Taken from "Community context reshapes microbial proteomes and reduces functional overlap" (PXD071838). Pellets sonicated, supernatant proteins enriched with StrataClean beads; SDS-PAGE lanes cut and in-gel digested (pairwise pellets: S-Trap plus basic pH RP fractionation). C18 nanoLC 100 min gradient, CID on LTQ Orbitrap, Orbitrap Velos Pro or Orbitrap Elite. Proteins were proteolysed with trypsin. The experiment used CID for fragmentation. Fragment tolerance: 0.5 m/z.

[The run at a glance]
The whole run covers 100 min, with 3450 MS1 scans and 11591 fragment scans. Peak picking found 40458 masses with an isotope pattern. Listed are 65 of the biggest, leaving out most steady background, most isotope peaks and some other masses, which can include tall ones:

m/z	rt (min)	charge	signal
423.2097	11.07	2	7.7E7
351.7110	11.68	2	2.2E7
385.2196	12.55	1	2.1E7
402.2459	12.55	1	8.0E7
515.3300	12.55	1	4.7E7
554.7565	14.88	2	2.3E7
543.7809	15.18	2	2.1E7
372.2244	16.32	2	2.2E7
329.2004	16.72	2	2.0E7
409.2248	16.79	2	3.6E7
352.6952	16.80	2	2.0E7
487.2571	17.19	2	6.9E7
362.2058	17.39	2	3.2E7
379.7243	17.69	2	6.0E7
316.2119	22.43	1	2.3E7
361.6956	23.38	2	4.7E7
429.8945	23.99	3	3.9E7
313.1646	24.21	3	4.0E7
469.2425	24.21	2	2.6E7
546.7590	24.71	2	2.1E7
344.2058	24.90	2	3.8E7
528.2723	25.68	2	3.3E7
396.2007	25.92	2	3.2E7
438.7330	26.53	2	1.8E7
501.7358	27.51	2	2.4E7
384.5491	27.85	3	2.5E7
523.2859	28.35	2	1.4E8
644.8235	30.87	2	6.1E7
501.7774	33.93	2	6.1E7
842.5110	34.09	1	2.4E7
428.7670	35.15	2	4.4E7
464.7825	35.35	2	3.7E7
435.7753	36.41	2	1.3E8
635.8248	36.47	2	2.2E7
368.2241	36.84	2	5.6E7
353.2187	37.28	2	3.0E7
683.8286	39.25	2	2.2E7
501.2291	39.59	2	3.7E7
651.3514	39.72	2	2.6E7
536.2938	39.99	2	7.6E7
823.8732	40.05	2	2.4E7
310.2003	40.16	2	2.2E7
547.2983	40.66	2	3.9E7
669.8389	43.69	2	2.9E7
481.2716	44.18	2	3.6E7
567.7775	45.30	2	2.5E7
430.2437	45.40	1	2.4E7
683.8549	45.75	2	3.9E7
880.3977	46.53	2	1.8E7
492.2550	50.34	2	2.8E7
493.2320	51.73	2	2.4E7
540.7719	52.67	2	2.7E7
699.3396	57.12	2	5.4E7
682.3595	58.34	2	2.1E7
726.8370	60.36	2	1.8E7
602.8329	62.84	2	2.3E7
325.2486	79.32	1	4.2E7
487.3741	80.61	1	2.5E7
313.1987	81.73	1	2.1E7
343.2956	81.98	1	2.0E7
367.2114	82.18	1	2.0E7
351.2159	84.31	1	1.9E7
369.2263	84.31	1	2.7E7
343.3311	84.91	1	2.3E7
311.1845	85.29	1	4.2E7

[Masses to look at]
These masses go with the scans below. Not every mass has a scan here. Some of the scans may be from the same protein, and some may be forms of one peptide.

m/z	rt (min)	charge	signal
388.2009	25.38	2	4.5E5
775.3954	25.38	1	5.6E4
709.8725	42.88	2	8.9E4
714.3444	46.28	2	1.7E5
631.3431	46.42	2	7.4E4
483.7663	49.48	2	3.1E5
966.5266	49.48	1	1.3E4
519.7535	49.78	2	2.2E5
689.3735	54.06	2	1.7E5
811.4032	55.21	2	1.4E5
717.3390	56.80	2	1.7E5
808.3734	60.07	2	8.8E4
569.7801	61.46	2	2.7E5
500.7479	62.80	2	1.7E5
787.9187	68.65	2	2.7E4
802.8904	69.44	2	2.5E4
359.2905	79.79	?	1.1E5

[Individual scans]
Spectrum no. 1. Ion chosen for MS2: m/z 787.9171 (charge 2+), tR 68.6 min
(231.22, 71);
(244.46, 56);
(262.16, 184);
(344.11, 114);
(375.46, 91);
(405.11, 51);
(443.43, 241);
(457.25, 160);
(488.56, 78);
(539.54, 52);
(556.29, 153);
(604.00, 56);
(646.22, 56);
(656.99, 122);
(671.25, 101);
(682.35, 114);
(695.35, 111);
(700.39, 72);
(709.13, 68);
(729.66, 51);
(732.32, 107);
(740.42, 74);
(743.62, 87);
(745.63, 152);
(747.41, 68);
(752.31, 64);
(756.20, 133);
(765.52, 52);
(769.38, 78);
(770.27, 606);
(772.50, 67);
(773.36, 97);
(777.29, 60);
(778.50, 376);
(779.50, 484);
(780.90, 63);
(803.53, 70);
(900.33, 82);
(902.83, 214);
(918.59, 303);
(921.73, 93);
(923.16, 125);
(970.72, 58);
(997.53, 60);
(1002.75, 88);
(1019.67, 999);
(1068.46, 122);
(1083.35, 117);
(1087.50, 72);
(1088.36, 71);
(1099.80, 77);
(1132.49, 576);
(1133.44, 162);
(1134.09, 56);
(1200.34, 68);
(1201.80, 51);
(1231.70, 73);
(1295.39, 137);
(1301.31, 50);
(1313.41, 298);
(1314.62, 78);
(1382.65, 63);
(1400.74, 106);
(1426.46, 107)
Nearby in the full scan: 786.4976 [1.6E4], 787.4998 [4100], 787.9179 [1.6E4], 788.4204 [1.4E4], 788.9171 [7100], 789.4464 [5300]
Explained peaks: b2 = 231.22, y2 = 262.16, b3 = 344.11, y3 = 375.46, b4 = 443.43, b5 = 556.29, y6 = 732.32, b7 = 772.50, precursor-H2O++ = 778.50, y7 = 803.53, y8-H2O = 900.33, y8 = 918.59, y9 = 1019.67, b10 = 1087.50, y10 = 1132.49, y10 iso1 = 1133.44, y11 = 1231.70, b12 = 1313.41, b13-H2O = 1382.65, b13 = 1400.74
Hits:
1. TELVITDADELISR	confident

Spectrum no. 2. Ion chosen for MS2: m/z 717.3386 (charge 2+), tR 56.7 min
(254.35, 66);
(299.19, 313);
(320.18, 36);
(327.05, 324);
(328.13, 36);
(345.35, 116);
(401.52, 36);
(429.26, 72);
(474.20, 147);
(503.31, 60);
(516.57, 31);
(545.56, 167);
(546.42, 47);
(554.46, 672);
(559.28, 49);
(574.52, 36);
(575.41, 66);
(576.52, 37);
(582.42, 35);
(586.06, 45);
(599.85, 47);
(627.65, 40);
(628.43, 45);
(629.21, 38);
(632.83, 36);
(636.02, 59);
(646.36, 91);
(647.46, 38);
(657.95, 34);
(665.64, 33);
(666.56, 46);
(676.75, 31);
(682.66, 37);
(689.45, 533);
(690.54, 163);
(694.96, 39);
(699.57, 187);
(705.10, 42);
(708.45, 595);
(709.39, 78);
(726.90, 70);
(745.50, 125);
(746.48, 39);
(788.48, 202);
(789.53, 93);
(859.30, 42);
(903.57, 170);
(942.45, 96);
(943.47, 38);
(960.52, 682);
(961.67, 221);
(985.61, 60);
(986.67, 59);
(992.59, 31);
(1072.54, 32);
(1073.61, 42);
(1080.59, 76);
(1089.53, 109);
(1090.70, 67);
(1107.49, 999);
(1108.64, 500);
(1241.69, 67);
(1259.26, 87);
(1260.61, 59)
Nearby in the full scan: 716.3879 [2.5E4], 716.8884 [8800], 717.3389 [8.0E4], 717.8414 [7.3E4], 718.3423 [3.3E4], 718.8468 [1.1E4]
Explained peaks: a2 = 299.19, b2 = 327.05, y3 = 345.35, b3 or y4 = 474.20, a4 = 503.31, y10-H2O++ = 545.56, y10++ = 554.46, y5 = 575.41, b5-H2O = 628.43, y11++ = 636.02, b5 = 646.36, b5 iso1 = 647.46, y6 = 689.45, y6 iso1 = 690.54, precursor-H2O++ = 708.45, b6 = 745.50, b6 iso1 = 746.48, y7 = 788.48, y7 iso1 = 789.53, b7 = 859.30, y8 = 903.57, b8-H2O or y9-H2O = 942.45, y9 = 960.52, y9 iso1 = 961.67, b9-NH3 = 1072.54, b9 = 1089.53, y10 = 1107.49, y10 iso1 = 1108.64, b11-H2O = 1241.69
Hits:
1. YYFGDVNTEGLR	confident

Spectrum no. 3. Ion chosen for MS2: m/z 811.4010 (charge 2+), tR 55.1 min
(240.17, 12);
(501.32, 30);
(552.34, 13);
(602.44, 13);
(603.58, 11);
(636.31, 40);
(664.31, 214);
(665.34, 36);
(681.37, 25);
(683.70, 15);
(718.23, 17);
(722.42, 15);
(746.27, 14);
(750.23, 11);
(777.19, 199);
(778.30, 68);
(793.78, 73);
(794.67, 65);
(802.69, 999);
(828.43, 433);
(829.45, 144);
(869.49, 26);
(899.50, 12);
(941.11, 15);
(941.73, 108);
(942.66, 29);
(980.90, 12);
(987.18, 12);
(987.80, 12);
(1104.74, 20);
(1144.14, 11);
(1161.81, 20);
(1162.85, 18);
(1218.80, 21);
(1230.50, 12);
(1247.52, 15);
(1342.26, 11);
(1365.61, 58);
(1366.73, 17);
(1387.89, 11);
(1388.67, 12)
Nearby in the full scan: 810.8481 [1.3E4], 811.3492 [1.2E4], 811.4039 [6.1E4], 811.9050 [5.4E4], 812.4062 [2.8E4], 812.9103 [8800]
Explained peaks: b5-NH3 = 501.32, b6-NH3 = 664.31, b6-NH3 iso1 = 665.34, b6 = 681.37, precursor-H2O++ = 802.69, y7 = 828.43, y7 iso1 = 829.45, y8 = 941.73, y8 iso1 = 942.66, y10 = 1161.81, y10 iso1 = 1162.85, y11 = 1218.80, y12 = 1365.61, y12 iso1 = 1366.73
Hits:
1. QQFGGYLPENELAR	confident

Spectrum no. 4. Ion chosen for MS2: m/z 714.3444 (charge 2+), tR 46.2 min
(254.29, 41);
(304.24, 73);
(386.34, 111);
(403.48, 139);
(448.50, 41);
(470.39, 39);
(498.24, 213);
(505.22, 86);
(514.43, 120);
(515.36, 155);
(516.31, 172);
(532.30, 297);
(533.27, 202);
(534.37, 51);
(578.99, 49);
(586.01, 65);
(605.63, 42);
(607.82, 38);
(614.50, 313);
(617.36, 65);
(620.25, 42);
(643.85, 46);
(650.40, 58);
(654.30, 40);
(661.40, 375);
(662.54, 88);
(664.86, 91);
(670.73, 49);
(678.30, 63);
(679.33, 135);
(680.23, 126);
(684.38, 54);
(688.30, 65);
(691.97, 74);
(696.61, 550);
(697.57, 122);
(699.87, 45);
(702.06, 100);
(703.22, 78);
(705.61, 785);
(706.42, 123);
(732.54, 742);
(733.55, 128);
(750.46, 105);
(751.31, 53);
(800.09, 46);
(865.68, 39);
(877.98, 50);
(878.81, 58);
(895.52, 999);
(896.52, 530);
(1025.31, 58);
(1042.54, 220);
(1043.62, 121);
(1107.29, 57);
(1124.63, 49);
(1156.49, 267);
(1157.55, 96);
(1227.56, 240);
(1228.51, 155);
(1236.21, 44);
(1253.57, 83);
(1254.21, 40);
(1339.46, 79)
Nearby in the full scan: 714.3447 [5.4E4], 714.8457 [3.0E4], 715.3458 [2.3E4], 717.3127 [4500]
Explained peaks: b3-H2O = 254.29, y2 = 304.24, b4 = 386.34, y3 = 403.48, y7++ = 448.50, a5 = 505.22, y4-H2O = 514.43, b5-H2O or y4-NH3 = 515.36, b5-NH3 = 516.31, y4 = 532.30, y9++ = 578.99, y10++ = 614.50, y5 = 661.40, y5 iso1 = 662.54, y11++ = 664.86, b6-H2O = 678.30, b6-NH3 = 679.33, b6 = 696.61, b6 iso1 = 697.57, precursor-H2O++ = 705.61, y6 = 732.54, y6 iso1 = 733.55, b7-NH3 = 750.46, b7-NH3 iso1 = 751.31, y7 = 895.52, y8 = 1042.54, y8 iso1 = 1043.62, b10 = 1124.63, y9 = 1156.49, y9 iso1 = 1157.55, y10 = 1227.56, y10 iso1 = 1228.51, b11 = 1253.57
Hits:
1. VTANFYAEEVER	confident

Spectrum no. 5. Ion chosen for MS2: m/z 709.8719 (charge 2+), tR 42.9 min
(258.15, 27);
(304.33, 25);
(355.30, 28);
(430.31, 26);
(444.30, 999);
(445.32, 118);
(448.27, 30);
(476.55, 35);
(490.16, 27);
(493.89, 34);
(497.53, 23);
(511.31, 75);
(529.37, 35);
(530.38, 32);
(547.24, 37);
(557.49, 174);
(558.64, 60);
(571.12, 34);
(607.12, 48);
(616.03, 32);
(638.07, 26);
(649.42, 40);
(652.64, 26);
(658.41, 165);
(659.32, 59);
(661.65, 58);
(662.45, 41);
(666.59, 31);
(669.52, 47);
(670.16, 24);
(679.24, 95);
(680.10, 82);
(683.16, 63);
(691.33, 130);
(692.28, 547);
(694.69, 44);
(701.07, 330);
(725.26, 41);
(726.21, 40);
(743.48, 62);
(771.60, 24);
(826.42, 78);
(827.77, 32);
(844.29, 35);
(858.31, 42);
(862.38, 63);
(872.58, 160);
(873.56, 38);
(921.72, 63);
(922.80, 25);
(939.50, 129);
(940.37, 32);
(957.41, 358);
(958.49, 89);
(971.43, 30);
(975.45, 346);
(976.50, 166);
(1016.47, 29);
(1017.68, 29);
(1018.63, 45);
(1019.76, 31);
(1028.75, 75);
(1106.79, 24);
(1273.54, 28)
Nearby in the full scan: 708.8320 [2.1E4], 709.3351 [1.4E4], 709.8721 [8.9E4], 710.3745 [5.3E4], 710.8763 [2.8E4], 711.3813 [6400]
Explained peaks: y2-H2O = 258.15, b5-H2O = 430.31, y4 = 444.30, y4 iso1 = 445.32, b5 = 448.27, b6-H2O = 529.37, b6 = 547.24, y5 = 557.49, y5 iso1 = 558.64, y12++ = 616.03, y6 = 658.41, y6 iso1 = 659.32, precursor-H2O++ = 701.07, b8-H2O = 743.48, b9 = 862.38, y8 = 872.58, y8 iso1 = 873.56, b10-H2O = 957.41, b10-H2O iso1 = 958.49, b10 = 975.45, b10 iso1 = 976.50, y10 = 1028.75
Hits:
1. TSTTGVDVTIPAEK	confident

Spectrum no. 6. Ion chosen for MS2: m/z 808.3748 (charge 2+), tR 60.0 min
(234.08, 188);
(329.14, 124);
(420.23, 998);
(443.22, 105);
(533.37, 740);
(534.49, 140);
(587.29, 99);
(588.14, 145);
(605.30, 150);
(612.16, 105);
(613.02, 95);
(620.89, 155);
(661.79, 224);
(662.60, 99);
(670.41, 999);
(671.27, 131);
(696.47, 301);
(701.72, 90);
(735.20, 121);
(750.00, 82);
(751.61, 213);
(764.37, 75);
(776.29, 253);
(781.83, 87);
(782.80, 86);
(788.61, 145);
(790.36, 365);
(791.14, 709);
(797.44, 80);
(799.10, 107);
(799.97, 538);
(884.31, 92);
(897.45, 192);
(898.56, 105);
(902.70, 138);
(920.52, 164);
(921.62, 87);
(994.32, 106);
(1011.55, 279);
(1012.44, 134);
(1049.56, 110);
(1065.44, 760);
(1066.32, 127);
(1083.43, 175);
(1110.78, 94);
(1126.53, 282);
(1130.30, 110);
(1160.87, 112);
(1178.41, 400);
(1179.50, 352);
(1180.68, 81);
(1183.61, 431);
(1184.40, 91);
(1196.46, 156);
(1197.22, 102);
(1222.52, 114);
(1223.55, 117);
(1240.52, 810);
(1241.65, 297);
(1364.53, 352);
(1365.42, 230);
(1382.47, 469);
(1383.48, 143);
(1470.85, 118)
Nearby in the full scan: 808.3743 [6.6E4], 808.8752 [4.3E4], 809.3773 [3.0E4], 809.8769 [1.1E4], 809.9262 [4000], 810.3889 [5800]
Explained peaks: y2 = 234.08, y3 = 420.23, y4 = 533.37, y4 iso1 = 534.49, b6-H2O = 587.29, b6 = 605.30, y11++ = 620.89, y12++ = 670.41, y5 = 696.47, y7 = 897.45, y7 iso1 = 898.56, b9 = 920.52, b9 iso1 = 921.62, y8 = 1011.55, y8 iso1 = 1012.44, b10-H2O = 1065.44, b10-H2O iso1 = 1066.32, b10 = 1083.43, y9 = 1126.53, b11-H2O = 1178.41, b11-H2O iso1 = 1179.50, y10 = 1183.61, b11 = 1196.46, y11-H2O = 1222.52, y11-NH3 = 1223.55, y11 = 1240.52, y11 iso1 = 1241.65, b12-H2O = 1364.53, b12-H2O iso1 = 1365.42, b12 = 1382.47, b12 iso1 = 1383.48
Hits:
1. EFVGGDNSNYLWSK	confident

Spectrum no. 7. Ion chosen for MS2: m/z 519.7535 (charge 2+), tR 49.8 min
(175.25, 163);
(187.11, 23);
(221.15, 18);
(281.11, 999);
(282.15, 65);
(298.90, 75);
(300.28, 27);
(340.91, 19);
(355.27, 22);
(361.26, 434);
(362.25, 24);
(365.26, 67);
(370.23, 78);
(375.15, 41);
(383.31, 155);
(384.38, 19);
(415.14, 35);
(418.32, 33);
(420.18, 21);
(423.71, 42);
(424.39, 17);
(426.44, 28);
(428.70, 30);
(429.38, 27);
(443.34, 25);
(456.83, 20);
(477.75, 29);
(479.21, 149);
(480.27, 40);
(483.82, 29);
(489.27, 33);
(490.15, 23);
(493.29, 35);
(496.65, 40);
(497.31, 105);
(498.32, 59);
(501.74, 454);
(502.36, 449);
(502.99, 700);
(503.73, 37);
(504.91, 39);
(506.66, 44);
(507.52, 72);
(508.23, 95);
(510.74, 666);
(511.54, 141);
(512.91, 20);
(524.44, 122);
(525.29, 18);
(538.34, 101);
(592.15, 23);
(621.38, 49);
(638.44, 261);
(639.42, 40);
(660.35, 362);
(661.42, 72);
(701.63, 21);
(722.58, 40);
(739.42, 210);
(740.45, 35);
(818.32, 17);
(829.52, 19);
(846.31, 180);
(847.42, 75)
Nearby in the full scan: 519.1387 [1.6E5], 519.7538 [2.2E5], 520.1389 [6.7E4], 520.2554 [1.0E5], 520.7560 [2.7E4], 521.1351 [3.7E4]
Explained peaks: y1 = 175.25, b2 = 187.11, b3 = 300.28, y2 = 361.26, y2 iso1 = 362.25, b4-H2O = 383.31, b4-H2O iso1 = 384.38, b5-H2O = 497.31, precursor-H2O++ = 510.74, y3 = 524.44, y3 iso1 = 525.29, y4-NH3 = 621.38, y4 = 638.44, y4 iso1 = 639.42, b6-H2O = 660.35, y5 = 739.42, y5 iso1 = 740.45
Hits:
1. EGLTNYWR	fairly confident

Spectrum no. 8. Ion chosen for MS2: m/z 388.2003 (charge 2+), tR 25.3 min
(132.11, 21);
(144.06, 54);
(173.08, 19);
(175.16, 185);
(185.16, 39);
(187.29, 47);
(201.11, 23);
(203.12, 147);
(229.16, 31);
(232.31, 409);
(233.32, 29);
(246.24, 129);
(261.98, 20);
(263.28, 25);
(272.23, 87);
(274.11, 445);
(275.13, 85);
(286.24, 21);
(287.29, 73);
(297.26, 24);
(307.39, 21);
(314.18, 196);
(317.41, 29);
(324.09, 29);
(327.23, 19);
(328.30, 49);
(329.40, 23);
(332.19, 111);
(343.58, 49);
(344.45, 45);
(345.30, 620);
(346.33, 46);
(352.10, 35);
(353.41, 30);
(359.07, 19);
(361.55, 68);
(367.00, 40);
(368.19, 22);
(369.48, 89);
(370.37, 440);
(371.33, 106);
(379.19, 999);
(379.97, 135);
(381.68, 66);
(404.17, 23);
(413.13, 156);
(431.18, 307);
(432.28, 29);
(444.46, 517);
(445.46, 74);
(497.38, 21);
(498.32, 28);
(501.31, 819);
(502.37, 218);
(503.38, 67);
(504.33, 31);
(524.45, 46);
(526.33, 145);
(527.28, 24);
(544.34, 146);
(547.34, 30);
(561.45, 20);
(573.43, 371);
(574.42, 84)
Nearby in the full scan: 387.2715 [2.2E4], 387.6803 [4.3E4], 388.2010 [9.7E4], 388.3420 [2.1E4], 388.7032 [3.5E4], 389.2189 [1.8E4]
Explained peaks: y1 or a2 = 175.16, b2-H2O = 185.16, b2 = 203.12, y2 = 232.31, b3-H2O = 314.18, y3-NH3 = 328.30, b3 = 332.19, y3 = 345.30, precursor-H2O++ = 379.19, b4 = 431.18, b4 iso1 = 432.28, y4 = 444.46, y4 iso1 = 445.46, b5-H2O = 526.33, b5-H2O iso1 = 527.28, b5 = 544.34, y5 = 573.43, y5 iso1 = 574.42
Hits:
1. DSEVLGR	confident

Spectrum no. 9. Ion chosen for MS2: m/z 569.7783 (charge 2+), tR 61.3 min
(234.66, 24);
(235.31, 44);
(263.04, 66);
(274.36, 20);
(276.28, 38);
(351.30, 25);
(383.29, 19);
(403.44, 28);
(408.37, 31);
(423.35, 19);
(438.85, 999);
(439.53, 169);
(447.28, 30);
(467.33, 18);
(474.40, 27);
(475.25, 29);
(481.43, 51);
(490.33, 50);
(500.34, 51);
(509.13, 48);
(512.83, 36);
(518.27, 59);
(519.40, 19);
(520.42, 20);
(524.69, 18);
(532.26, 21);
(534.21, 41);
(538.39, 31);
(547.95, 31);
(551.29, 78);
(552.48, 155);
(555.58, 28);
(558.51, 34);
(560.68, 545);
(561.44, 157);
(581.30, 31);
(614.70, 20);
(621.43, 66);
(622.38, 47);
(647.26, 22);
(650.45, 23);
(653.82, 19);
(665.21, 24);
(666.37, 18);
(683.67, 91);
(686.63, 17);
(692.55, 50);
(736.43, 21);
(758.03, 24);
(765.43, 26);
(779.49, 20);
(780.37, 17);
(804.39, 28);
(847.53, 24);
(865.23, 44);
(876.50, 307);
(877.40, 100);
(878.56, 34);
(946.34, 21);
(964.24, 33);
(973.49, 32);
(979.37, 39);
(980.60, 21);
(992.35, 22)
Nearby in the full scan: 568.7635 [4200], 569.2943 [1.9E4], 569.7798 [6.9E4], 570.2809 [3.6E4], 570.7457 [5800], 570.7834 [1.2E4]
Explained peaks: b2 = 263.04, y2 = 274.36, y3 = 403.44, y8++ = 438.85, b4 = 447.28, y4 = 474.40, b5-H2O = 500.34, b5 = 518.27, b5 iso1 = 519.40, precursor-H2O++ = 560.68, y5 = 621.43, b6-H2O = 647.26, b6 = 665.21, y6 = 692.55, b7 = 736.43, b8-H2O = 847.53, y8 = 876.50, y8 iso1 = 877.40
Hits:
1. DFPSAFAEVR	confident

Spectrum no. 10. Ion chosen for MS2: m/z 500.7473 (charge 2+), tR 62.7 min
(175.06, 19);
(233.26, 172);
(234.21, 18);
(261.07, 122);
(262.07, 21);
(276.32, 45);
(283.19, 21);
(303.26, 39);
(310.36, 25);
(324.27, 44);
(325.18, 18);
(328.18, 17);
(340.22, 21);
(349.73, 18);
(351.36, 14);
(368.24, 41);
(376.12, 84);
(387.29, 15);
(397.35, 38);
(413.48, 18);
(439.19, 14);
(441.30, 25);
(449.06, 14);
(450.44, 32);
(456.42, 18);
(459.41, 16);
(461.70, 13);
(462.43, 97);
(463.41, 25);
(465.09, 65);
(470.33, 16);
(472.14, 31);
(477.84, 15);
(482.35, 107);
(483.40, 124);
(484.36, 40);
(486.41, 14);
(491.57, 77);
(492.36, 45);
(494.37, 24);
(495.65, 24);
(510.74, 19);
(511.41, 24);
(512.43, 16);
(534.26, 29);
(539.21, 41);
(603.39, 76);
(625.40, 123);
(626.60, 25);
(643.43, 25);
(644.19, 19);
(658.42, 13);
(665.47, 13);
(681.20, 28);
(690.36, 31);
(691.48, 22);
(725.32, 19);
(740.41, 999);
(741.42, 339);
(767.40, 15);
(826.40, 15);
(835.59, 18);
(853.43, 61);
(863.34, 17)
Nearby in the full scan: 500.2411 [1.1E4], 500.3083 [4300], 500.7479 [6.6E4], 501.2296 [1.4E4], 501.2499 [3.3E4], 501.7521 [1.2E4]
Explained peaks: a2 = 233.26, b2 = 261.07, y2 = 276.32, b3 = 376.12, y3 = 462.43, y3 iso1 = 463.41, b4 = 539.21, y4 = 625.40, y4 iso1 = 626.60, y5 = 740.41, y5 iso1 = 741.42, y6 = 853.43
Hits:
1. FLDYWTR	confident

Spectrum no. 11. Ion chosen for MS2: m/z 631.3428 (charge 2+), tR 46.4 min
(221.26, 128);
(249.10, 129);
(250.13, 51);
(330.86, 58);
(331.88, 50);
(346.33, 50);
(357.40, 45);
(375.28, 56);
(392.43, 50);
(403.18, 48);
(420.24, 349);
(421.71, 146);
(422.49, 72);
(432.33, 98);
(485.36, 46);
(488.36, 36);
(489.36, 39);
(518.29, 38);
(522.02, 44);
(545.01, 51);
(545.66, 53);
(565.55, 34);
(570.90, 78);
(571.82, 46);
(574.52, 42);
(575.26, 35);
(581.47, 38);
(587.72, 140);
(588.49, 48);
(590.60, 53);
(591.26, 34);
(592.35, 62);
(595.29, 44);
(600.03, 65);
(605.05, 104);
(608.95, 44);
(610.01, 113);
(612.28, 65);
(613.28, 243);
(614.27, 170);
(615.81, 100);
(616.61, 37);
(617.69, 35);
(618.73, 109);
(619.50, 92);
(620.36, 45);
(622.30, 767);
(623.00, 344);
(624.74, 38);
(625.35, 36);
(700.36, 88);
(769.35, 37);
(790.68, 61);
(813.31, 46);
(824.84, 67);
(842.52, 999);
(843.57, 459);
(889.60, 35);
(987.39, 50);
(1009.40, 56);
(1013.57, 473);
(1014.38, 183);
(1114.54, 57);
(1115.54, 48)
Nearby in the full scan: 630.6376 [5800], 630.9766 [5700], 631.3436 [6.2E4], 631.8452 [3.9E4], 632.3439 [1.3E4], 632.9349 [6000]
Explained peaks: a2 = 221.26, b2 = 249.10, b4-NH3 = 403.18, b4 = 420.24, y8++ = 421.71, y4 = 432.33, a5 = 489.36, precursor-H2O++ = 622.30, b7-NH3 = 700.36, b8-NH3 = 813.31, y8 = 842.52, y8 iso1 = 843.57, y10 = 1013.57, y10 iso1 = 1014.38, y11 = 1114.54, b11 = 1115.54
Hits:
1. FTGNPEALTLAK	confident

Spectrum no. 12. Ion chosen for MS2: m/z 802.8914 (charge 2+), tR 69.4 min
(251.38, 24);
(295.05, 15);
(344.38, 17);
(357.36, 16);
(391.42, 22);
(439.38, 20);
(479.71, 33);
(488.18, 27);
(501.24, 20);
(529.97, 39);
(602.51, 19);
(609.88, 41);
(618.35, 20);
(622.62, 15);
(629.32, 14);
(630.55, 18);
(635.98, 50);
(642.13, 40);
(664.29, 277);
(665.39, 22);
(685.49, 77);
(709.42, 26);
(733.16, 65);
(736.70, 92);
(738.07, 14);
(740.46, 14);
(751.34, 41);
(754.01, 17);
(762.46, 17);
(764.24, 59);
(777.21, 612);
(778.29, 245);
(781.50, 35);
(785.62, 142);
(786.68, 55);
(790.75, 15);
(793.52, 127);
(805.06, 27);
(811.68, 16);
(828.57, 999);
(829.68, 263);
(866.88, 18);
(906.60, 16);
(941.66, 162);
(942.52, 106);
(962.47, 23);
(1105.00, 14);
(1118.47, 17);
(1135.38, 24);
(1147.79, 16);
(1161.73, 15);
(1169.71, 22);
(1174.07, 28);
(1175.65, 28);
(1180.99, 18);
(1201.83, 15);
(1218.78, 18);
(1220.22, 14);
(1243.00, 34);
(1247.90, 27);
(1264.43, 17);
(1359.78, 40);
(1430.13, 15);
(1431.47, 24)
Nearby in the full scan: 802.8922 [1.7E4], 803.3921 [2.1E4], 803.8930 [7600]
Against scan 3, this peptide measures about 17.02 Da lighter. Shared peaks include that scan's y7 and y8. Moved by the same mass: that scan's b6 to 664.29.
Explained peaks: b5 = 501.24, y11++ = 609.88, b6 = 664.29, b6 iso1 = 665.39, precursor-H2O++ = 793.52, y7 = 828.57, y7 iso1 = 829.68, y8 = 941.66, y8 iso1 = 942.52, b12 = 1359.78
Hits:
1. (-17.03)-QQFGGYLPENELAR	confident

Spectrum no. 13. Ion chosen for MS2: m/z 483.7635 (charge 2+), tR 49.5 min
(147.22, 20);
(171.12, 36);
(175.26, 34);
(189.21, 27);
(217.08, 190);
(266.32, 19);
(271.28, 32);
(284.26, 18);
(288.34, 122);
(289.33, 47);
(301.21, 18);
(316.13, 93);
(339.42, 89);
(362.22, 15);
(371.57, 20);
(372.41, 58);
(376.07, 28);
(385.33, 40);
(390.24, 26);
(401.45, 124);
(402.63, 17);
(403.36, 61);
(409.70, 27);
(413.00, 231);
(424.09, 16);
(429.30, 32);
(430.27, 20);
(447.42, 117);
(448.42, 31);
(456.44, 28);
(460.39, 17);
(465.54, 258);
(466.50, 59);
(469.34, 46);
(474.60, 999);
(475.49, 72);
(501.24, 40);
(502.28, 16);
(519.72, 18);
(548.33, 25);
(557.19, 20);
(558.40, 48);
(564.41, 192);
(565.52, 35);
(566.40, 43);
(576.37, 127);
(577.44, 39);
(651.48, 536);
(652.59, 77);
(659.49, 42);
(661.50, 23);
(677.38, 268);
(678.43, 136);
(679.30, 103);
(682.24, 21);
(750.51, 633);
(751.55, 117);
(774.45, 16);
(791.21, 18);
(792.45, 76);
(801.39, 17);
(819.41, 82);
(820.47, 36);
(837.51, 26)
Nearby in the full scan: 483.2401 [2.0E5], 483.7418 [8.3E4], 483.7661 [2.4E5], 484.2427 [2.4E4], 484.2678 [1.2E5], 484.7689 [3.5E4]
Explained peaks: y1 = 175.26, a2 = 189.21, b2 = 217.08, y2-NH3 = 271.28, y2 = 288.34, b3 = 316.13, b4-H2O = 385.33, y3 = 401.45, y3 iso1 = 402.63, b4 = 403.36, precursor-H2O++ = 474.60, b5-H2O = 548.33, y4 = 564.41, y4 iso1 = 565.52, b5 = 566.40, y5 = 651.48, y5 iso1 = 652.59, b6-H2O = 661.50, y6 = 750.51, y6 iso1 = 751.55, b7 = 792.45
Hits:
1. TDVSYLIR	fairly confident

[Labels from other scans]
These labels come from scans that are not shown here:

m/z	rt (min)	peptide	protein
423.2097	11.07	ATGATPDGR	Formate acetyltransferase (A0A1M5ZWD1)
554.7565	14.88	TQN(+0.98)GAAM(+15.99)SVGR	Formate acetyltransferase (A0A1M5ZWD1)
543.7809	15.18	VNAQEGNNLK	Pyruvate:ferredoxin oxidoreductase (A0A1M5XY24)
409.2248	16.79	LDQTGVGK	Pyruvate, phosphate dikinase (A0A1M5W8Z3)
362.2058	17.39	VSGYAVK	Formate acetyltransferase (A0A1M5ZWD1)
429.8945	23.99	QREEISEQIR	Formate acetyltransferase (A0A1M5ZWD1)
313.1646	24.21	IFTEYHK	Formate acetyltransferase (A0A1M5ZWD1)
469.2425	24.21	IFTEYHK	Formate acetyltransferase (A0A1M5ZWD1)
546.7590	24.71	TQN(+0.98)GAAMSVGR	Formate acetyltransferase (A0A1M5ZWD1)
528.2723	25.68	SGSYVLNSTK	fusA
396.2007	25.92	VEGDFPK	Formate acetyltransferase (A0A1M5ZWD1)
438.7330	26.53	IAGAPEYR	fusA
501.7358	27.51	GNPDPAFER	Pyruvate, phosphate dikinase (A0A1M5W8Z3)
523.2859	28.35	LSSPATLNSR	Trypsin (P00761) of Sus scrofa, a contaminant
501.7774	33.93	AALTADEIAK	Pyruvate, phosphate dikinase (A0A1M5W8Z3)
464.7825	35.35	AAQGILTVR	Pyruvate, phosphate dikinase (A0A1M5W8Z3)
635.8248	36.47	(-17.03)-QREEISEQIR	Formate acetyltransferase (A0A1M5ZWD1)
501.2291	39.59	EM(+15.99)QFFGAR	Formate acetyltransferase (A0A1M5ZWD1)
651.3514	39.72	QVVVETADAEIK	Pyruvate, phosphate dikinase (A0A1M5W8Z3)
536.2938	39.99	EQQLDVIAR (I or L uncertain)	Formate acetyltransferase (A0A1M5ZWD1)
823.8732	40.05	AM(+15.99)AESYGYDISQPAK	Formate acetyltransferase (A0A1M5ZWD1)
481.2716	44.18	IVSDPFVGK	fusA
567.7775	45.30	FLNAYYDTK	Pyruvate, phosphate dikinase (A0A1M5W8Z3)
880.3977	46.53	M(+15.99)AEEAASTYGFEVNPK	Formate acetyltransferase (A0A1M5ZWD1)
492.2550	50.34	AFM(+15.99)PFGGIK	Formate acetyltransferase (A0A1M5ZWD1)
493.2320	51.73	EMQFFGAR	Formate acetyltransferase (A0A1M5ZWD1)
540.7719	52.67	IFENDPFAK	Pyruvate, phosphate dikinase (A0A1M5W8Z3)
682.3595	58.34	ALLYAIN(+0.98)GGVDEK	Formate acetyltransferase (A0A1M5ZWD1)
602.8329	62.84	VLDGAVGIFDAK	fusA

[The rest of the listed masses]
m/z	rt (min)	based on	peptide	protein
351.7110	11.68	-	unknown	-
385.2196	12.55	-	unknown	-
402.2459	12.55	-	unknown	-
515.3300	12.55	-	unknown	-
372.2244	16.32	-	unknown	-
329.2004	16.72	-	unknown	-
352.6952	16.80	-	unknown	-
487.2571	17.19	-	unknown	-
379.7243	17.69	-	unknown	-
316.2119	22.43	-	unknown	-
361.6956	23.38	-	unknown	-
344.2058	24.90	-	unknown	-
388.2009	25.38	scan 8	DSEVLGR	Glycosyl hydrolase family 67 N-terminus (A0A1M6F6W8)
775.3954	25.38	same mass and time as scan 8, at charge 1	DSEVLGR	Glycosyl hydrolase family 67 N-terminus (A0A1M6F6W8)
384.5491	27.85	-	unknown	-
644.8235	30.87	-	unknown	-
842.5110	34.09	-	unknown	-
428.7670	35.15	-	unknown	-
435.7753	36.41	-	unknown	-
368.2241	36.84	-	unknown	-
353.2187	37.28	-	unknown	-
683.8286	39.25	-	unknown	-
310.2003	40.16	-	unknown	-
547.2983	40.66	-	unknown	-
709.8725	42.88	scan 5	TSTTGVDVTIPAEK	DUF1680 family protein (A0A1M6DJG9)
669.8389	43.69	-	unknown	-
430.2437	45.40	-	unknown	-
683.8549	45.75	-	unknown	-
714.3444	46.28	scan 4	VTANFYAEEVER	Glycosyl hydrolase family 67 N-terminus (A0A1M6F6W8)
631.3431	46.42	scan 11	FTGNPEALTLAK	DUF1680 family protein (A0A1M6DJG9)
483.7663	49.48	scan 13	TDVSYLIR	Glycosyl hydrolase family 67 N-terminus (A0A1M6F6W8)
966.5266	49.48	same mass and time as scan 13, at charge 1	TDVSYLIR	Glycosyl hydrolase family 67 N-terminus (A0A1M6F6W8)
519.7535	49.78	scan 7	EGLTNYWR	Glycosyl hydrolase family 67 N-terminus (A0A1M6F6W8)
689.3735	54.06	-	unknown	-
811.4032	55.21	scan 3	QQFGGYLPENELAR	Glycosyl hydrolase family 67 N-terminus (A0A1M6F6W8)
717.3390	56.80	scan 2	YYFGDVNTEGLR	Glycosyl hydrolase family 67 N-terminus (A0A1M6F6W8)
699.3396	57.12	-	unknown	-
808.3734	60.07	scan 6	EFVGGDNSNYLWSK	Glycosyl hydrolase family 67 N-terminus (A0A1M6F6W8)
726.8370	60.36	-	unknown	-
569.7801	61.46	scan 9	DFPSAFAEVR	Glycosyl hydrolase family 67 N-terminus (A0A1M6F6W8)
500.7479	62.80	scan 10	FLDYWTR	Glycosyl hydrolase family 67 N-terminus (A0A1M6F6W8)
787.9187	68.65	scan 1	TELVITDADELISR	Glycosyl hydrolase family 67 N-terminus (A0A1M6F6W8)
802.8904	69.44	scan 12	(-17.03)-QQFGGYLPENELAR	Glycosyl hydrolase family 67 N-terminus (A0A1M6F6W8)
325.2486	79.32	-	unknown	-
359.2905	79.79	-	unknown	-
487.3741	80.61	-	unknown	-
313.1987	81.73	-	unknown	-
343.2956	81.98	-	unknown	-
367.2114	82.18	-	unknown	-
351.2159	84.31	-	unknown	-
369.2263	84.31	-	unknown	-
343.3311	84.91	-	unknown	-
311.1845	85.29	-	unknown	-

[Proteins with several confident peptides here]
- Scans 1, 2, 3, 4, 6, 7, 8, 9, 10, 12 and 13: 10 peptides of Glycosyl hydrolase family 67 N-terminus (SAMN02745229_03857, A0A1M6F6W8, Butyrivibrio fibrisolvens). These scans cover residues 142-155, 269-276, 298-304, 350-361, 475-495, 594-605, 823-832, 885-892 and 936-949 of its 1006 residues.
- Scans 5 and 11: 2 peptides of DUF1680 family protein (SAMN02745229_03546, A0A1M6DJG9, Butyrivibrio fibrisolvens). These scans cover residues 171-182 and 555-568 of its 798 residues.